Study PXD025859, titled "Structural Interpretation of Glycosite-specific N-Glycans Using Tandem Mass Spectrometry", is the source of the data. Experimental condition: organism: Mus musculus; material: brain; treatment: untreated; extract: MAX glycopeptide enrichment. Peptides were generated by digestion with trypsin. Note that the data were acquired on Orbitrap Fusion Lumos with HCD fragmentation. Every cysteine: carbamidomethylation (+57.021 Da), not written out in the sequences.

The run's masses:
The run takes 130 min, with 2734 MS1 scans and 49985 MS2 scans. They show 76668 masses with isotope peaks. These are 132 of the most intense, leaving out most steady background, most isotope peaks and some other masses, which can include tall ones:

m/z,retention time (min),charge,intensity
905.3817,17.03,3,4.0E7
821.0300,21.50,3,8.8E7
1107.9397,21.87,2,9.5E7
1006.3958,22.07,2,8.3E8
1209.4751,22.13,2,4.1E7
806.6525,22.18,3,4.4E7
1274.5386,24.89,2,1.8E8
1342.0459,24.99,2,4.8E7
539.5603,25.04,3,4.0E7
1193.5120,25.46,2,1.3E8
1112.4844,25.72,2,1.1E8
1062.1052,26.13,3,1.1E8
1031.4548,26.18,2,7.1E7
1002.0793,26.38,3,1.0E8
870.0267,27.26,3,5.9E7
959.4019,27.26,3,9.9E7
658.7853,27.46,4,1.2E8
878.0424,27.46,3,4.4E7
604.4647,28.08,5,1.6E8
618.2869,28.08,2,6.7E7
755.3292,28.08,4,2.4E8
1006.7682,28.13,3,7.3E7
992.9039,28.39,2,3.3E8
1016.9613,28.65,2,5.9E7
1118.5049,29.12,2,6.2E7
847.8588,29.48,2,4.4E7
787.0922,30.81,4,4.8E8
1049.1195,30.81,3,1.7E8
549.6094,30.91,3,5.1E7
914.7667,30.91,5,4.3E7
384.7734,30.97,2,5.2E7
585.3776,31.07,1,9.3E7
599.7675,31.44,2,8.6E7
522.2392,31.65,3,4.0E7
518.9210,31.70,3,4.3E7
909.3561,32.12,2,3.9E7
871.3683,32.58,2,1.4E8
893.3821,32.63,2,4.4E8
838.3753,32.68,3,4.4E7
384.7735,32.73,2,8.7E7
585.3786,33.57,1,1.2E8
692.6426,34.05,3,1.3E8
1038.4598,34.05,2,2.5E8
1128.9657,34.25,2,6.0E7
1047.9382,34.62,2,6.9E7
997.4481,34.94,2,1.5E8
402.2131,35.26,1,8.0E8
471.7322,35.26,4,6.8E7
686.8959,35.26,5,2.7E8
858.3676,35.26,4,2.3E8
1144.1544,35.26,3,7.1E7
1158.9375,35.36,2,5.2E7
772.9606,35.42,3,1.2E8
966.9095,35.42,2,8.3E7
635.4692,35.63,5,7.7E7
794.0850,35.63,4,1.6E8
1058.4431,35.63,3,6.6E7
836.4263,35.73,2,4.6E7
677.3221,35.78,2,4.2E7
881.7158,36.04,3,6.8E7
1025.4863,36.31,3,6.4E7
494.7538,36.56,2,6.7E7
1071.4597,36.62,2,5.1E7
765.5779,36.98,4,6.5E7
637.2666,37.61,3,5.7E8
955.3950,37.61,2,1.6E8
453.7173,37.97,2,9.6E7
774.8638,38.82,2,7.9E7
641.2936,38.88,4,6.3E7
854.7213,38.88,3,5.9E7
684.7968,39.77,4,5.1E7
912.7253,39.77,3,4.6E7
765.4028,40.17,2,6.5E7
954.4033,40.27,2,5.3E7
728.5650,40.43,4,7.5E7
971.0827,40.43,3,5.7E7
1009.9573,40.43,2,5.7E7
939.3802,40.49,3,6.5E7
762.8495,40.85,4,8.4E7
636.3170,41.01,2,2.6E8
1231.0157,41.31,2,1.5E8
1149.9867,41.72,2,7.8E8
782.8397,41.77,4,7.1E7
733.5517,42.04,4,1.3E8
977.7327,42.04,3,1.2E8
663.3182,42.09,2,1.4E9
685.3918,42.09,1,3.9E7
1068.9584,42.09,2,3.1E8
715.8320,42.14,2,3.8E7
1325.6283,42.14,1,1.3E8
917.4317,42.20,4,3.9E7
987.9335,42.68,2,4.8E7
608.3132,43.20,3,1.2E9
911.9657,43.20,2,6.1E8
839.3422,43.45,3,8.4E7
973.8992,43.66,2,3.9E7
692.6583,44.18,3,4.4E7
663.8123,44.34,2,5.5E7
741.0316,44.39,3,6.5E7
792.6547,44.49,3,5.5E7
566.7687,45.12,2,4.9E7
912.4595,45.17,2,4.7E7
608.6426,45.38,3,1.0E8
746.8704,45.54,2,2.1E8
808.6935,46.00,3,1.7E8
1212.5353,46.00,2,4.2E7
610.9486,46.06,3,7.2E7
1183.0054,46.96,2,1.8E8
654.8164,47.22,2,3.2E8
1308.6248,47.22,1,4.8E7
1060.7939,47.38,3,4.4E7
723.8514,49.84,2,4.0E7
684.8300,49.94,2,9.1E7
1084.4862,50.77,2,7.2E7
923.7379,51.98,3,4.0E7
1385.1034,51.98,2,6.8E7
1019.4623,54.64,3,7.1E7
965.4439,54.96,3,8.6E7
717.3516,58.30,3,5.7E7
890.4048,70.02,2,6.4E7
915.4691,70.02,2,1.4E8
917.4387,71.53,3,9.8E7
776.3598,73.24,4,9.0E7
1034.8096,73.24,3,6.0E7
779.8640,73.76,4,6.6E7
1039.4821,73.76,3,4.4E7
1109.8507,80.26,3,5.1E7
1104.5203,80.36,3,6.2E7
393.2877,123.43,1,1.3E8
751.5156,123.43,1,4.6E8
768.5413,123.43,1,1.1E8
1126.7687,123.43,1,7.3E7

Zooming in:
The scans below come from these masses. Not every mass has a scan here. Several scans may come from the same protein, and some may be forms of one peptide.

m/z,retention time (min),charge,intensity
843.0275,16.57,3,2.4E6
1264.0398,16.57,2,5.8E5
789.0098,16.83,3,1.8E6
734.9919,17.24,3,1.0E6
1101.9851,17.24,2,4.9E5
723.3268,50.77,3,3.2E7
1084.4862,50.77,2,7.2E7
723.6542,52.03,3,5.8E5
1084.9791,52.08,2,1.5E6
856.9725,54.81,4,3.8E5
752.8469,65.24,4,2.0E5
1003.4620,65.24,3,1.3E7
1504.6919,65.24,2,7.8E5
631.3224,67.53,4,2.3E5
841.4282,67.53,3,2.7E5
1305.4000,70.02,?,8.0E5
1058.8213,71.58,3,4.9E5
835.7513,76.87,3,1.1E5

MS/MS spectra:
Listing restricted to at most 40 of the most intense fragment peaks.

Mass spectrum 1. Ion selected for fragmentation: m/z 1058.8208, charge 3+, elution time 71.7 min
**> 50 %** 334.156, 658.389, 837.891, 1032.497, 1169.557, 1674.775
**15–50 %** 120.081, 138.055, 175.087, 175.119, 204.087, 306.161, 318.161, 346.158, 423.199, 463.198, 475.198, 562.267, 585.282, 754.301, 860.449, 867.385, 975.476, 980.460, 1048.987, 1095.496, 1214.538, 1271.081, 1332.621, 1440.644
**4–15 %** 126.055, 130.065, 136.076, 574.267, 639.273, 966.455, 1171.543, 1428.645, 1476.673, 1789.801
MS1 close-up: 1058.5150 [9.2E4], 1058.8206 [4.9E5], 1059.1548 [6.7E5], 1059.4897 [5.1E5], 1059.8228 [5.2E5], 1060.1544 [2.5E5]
Fragment ions: [(175.119, "y1+"), (658.389, "y5+"), (334.156, "b2+"), (463.198, "b3+"), (562.267, "b4+"), (1428.645, "b12+"), (306.161, "a2+"), (423.199, "internal-HGID"), (120.081, "imm. F"), (136.076, "imm. Y")]
Matches:
* FWEVISDEHGIDIAGNYCGNAS(+79.97)LQLER picked at isotope +1, 45%
* FWEVISDEHGIDIAGNY(+79.97)CGNASLQLER picked at isotope +1, 15%
From: Tubulin beta-6 chain (P09207, Gallus gallus), if the peptide is right

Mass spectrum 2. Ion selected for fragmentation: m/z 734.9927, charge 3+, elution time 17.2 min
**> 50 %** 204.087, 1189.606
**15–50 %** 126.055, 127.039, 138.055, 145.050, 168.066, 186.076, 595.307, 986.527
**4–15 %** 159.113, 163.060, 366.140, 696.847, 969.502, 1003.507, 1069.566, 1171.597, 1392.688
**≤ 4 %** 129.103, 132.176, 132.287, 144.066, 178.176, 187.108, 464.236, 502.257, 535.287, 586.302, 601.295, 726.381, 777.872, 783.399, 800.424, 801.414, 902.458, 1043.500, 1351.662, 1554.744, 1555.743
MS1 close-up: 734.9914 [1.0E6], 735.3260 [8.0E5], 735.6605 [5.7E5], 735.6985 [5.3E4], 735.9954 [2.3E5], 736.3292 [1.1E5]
Fragment ions: [(800.424, "y7+"), (187.108, "b2+"), (726.381, "b7+"), (129.103, "y1-H2O+"), (783.399, "y7-NH3+"), (159.113, "a2+"), (138.055, "ox HexNAc fragment"), (144.066, "ox HexNAc fragment"), (168.066, "ox HexNAc-2H2O"), (186.076, "ox HexNAc-H2O"), (204.087, "ox HexNAc"), (366.140, "ox HexHexNAc"), (595.307, "Y1++"), (696.847, "Y2++"), (777.872, "Y3++"), (986.527, "Y0+"), (1189.606, "Y1+"), (1392.688, "Y2+"), (1554.744, "Y3+"), (1555.743, "Y3+ 13C")]
Matches:
* SVTTSLHN(+1216.42)K, 90%
From: Sortilin-related receptor (Sorl1, O88307)

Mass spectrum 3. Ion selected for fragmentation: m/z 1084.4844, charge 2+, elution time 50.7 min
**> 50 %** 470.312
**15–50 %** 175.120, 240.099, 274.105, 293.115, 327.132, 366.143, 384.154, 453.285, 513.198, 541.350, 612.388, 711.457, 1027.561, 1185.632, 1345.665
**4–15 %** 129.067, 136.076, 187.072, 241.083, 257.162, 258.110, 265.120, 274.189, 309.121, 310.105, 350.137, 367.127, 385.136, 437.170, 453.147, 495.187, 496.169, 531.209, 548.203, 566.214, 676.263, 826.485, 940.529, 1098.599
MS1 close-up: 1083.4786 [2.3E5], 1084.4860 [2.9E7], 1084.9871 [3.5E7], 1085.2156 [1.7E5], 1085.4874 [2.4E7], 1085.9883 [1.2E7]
Fragment ions: [(175.120, "y1+"), (274.189, "y2+"), (470.312, "y4+"), (541.350, "y5+"), (612.388, "y6+"), (711.457, "y7+"), (826.485, "y8+"), (940.529, "y9+"), (1027.561, "y10+"), (1098.599, "y11+"), (1185.632, "y12+"), (1345.665, "y13+"), (258.110, "b2+"), (531.209, "b5+"), (257.162, "y2-NH3+"), (453.285, "y4-NH3+"), (240.099, "b2-H2O+"), (241.083, "b2-NH3+"), (327.132, "b3-H2O+"), (384.154, "b4-H2O+"), (385.136, "b4-NH3+"), (513.198, "b5-H2O+"), (676.263, "b6-H2O+"), (187.072, "internal-GE"), (265.120, "internal-EY-CO"), (274.105, "internal-SGE"), (293.115, "internal-EY"), (350.137, "internal-GEY"), (437.170, "internal-SGEY"), (453.147, "internal-YEC"), (136.076, "imm. Y")]
Matches:
* EQSGEYECSASNDVAAPVVR, 99%
From: Neurotrimin (Ntm, Q99PJ0)

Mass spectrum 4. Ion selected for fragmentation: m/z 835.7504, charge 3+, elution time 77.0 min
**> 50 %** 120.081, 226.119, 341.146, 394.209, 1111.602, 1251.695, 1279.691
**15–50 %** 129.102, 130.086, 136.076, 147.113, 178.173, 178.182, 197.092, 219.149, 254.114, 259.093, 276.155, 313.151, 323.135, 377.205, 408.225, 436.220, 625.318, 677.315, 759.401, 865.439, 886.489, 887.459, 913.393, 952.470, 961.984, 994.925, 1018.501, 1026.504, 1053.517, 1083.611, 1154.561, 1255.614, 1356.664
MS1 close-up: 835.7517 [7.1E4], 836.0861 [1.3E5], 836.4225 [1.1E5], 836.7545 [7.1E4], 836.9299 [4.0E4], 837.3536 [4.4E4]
Fragment ions: [(147.113, "y1+"), (276.155, "y2+"), (377.205, "y3+"), (625.318, "y5+"), (961.984, "y15++"), (1026.504, "y16++"), (197.092, "b2+"), (254.114, "b3+"), (341.146, "b4+"), (129.102, "y1-H2O+"), (130.086, "y1-NH3+"), (323.135, "b4-H2O+"), (436.220, "b5-H2O+"), (226.119, "a3+"), (313.151, "a4+"), (120.081, "imm. F"), (136.076, "imm. Y")]
Matches:
* VN(-17.03)GSLETKYRWTEYGLTFTEK, 40%
From: Non-selective voltage-gated ion channel VDAC1 (Vdac1, Q60932), if the peptide is right

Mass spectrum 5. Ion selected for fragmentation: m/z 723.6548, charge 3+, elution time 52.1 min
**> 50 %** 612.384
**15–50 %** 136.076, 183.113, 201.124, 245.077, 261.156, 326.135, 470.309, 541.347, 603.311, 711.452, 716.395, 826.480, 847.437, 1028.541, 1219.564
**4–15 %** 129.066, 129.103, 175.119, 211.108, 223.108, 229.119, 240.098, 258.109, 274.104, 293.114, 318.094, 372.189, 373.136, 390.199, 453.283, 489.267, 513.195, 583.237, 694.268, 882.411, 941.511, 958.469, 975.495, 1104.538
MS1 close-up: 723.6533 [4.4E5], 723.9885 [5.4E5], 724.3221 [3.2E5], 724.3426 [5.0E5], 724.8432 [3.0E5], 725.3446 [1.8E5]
Against scan 3, this peptide measures about 0.99 Da heavier. Shared peaks include that scan's b2+, y1+, y4+, y5+, y6+, y7+ and y8+. Moved by the same mass: that scan's y9+ to 941.511, y10+ to 1028.541.
Fragment ions: [(175.119, "y1+"), (470.309, "y4+"), (541.347, "y5+"), (612.384, "y6+"), (711.452, "y7+"), (826.480, "y8+"), (941.511, "y9+"), (1028.541, "y10+"), (258.109, "b2+"), (694.268, "b6+"), (453.283, "y4-NH3+"), (240.098, "b2-H2O+"), (513.195, "b5-H2O+"), (274.104, "internal-SGE"), (293.114, "internal-EY"), (318.094, "internal-SN(+0.98)D"), (136.076, "imm. Y")]
Matches:
* EQSGEYECSASN(+0.98)DVAAPVVR, 99%
From: Neurotrimin (Ntm, Q99PJ0)

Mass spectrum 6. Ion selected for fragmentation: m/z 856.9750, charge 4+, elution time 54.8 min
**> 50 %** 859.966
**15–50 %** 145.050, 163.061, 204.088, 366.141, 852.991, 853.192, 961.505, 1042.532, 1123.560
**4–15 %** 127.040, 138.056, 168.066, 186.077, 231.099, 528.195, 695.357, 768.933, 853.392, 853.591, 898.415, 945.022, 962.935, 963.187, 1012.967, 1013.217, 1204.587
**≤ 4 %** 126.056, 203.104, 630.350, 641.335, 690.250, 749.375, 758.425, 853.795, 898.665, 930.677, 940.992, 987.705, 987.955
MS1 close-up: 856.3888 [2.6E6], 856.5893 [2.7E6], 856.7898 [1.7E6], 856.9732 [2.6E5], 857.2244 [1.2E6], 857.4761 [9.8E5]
Fragment ions: [(945.022, "y18++"), (630.350, "y18+++"), (768.933, "b16++")]
Matches:
* KILAAQAQLSAQGGAQPSVEAPAPPRPTATQLTR, 60%
From: Mitochondrial glutamate carrier 1 (Slc25a22, Q9D6M3), if the peptide is right

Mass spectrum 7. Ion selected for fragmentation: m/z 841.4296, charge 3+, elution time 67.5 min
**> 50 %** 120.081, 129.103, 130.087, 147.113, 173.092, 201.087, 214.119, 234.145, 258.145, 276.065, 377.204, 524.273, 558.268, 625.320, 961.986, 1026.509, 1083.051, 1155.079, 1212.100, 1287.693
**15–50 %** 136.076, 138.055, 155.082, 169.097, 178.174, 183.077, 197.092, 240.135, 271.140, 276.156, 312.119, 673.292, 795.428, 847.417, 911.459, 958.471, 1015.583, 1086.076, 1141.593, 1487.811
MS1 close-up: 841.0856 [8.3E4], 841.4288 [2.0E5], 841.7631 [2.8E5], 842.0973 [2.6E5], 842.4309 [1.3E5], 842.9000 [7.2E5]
Fragment ions: [(147.113, "y1+"), (276.156, "y2+"), (377.204, "y3+"), (524.273, "y4+"), (625.320, "y5+"), (795.428, "y7+"), (847.417, "y13++"), (911.459, "y14++"), (961.986, "y15++"), (1026.509, "y16++"), (1083.051, "y17++"), (1155.079, "y19++"), (1212.100, "y20++"), (214.119, "b2+"), (271.140, "b3+"), (129.103, "y1-H2O+"), (130.087, "y1-NH3+"), (258.145, "y2-H2O+"), (197.092, "b2-NH3+"), (120.081, "imm. F"), (136.076, "imm. Y")]
Matches:
* VNGSLETKYRWTEYGLTFTEK, 99%
From: Non-selective voltage-gated ion channel VDAC1 (Vdac1, Q60932)

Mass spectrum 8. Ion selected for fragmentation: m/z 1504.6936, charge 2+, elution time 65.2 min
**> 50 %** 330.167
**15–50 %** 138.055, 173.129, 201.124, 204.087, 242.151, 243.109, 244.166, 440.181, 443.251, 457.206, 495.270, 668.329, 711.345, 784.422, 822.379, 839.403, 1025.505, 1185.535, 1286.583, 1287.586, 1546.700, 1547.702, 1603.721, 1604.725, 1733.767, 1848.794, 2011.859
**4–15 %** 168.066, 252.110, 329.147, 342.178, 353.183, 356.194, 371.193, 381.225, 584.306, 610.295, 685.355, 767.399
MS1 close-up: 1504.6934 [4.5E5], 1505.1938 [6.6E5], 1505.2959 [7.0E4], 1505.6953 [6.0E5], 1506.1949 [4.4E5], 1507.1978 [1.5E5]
Fragment ions: [(244.166, "y2+"), (381.225, "y3+"), (495.270, "y4+"), (610.295, "y5+"), (711.345, "y6+"), (839.403, "y7+"), (1025.505, "y9+"), (1185.535, "y10+"), (1286.583, "y11+"), (1546.700, "y13+"), (1603.721, "y14+"), (201.124, "b2+"), (330.167, "b3+"), (443.251, "b4+"), (685.355, "b6+"), (784.422, "b7+"), (822.379, "y7-NH3+"), (668.329, "b6-NH3+"), (767.399, "b7-NH3+"), (173.129, "a2+"), (242.151, "internal-IQ"), (243.109, "internal-QN"), (252.110, "internal-NH"), (329.147, "internal-NVD"), (342.178, "internal-QNV"), (353.183, "internal-EIQ-H2O"), (356.194, "internal-IQN"), (371.193, "internal-EIQ"), (457.206, "internal-QNVD"), (1287.586, "y11+ 13C"), (1547.702, "y13+ 13C"), (1604.725, "y14+ 13C")]
Matches:
* SIEIQNVDVYDEGPYTCSVQTDNHPK, 99%
From: Neurotrimin (Ntm, Q99PJ0)

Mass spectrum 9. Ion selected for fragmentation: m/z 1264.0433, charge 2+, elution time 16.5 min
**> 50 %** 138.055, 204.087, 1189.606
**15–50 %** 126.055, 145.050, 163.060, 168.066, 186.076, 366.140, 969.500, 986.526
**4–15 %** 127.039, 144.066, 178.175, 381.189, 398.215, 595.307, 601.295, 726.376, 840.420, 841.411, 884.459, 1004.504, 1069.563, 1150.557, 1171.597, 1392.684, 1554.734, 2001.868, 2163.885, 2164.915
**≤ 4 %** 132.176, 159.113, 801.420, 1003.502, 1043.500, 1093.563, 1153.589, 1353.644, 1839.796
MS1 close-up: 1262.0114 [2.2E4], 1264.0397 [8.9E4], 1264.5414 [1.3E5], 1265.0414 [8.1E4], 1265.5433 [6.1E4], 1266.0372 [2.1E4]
Fragment ions: [(398.215, "y3+"), (726.376, "b7+"), (840.420, "b8+"), (381.189, "y3-NH3+"), (159.113, "a2+"), (138.055, "ox HexNAc fragment"), (144.066, "ox HexNAc fragment"), (168.066, "ox HexNAc-2H2O"), (186.076, "ox HexNAc-H2O"), (204.087, "ox HexNAc"), (366.140, "ox HexHexNAc"), (595.307, "Y1++"), (986.526, "Y0+"), (1189.606, "Y1+"), (1392.684, "Y2+"), (1554.734, "Y3+")]
Matches:
* SVTTSLHNK with an N-glycan of about 1541 Da, composition not settled, 90%
From: Sortilin-related receptor (Sorl1, O88307)

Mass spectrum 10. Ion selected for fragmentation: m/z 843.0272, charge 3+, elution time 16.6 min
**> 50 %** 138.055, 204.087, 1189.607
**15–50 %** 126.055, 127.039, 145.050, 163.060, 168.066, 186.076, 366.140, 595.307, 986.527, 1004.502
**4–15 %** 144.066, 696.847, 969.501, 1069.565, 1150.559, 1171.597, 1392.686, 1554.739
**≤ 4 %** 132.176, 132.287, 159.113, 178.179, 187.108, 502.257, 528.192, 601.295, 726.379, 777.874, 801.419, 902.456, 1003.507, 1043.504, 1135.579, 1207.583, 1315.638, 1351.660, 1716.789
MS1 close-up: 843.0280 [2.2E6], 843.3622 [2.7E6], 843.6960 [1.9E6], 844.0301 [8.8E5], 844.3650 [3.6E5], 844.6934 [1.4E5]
Fragment ions: [(187.108, "b2+"), (726.379, "b7+"), (159.113, "a2+"), (138.055, "ox HexNAc fragment"), (144.066, "ox HexNAc fragment"), (168.066, "ox HexNAc-2H2O"), (186.076, "ox HexNAc-H2O"), (204.087, "ox HexNAc"), (366.140, "ox HexHexNAc"), (528.192, "ox Hex2HexNAc"), (595.307, "Y1++"), (696.847, "Y2++"), (777.874, "Y3++"), (986.527, "Y0+"), (1189.607, "Y1+"), (1392.686, "Y2+"), (1554.739, "Y3+"), (1716.789, "Y4+")]
Matches:
* SVTTSLHN(+1540.53)K, 90%
From: Sortilin-related receptor (Sorl1, O88307)

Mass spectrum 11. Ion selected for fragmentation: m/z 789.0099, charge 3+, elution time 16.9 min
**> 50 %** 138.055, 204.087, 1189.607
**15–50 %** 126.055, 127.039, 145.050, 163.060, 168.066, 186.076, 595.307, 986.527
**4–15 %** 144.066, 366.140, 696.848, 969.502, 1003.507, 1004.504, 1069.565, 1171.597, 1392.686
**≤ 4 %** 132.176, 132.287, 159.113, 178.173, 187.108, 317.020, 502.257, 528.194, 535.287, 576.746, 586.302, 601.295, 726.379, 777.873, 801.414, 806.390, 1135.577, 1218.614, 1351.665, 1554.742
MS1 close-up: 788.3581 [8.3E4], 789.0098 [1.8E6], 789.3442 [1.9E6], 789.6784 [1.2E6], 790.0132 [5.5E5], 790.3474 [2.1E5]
Fragment ions: [(187.108, "b2+"), (726.379, "b7+"), (159.113, "a2+"), (138.055, "ox HexNAc fragment"), (144.066, "ox HexNAc fragment"), (168.066, "ox HexNAc-2H2O"), (186.076, "ox HexNAc-H2O"), (204.087, "ox HexNAc"), (366.140, "ox HexHexNAc"), (528.194, "ox Hex2HexNAc"), (595.307, "Y1++"), (696.848, "Y2++"), (777.873, "Y3++"), (986.527, "Y0+"), (1189.607, "Y1+"), (1392.686, "Y2+"), (1554.742, "Y3+")]
Matches:
* SVTTSLHN(+1378.48)K, 90%
From: Sortilin-related receptor (Sorl1, O88307)

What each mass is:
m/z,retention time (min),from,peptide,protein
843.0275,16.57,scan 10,SVTTSLHN(+1540.53)K,Sorl1
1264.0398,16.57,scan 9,SVTTSLHNK carrying about 1541 Da of N-glycan of unsettled composition,Sorl1
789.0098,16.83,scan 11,SVTTSLHN(+1378.48)K,Sorl1
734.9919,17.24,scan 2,SVTTSLHN(+1216.42)K,Sorl1
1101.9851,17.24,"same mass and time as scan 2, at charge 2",SVTTSLHN(+1216.42)K,Sorl1
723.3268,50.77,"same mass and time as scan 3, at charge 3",EQSGEYECSASNDVAAPVVR,Ntm
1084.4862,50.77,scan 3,EQSGEYECSASNDVAAPVVR,Ntm
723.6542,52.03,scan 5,EQSGEYECSASN(+0.98)DVAAPVVR,Ntm
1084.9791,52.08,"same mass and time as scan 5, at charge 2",EQSGEYECSASN(+0.98)DVAAPVVR,Ntm
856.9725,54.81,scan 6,KILAAQAQLSAQGGAQPSVEAPAPPRPTATQLTR (uncertain),"Slc25a22, if the peptide is right"
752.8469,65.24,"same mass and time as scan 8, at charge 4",SIEIQNVDVYDEGPYTCSVQTDNHPK,Ntm
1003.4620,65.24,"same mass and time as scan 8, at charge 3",SIEIQNVDVYDEGPYTCSVQTDNHPK,Ntm
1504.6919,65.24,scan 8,SIEIQNVDVYDEGPYTCSVQTDNHPK,Ntm
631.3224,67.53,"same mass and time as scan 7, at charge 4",VNGSLETKYRWTEYGLTFTEK,Vdac1
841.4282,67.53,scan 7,VNGSLETKYRWTEYGLTFTEK,Vdac1
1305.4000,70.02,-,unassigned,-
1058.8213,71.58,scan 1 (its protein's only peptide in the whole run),FWEVISDEHGIDIAGNYCGNAS(+79.97)LQLER picked at isotope +1 (only a guess),"Tubulin beta-6 chain (P09207), if the peptide is right (rests on one peptide)"
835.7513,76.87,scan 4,VN(-17.03)GSLETKYRWTEYGLTFTEK (only a guess),"Vdac1, if the peptide is right"

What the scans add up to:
- Scans 3, 5 and 8: 2 peptides of Neurotrimin (Ntm, Q99PJ0). These scans cover residues 99-124 and 194-213 of its 344 residues.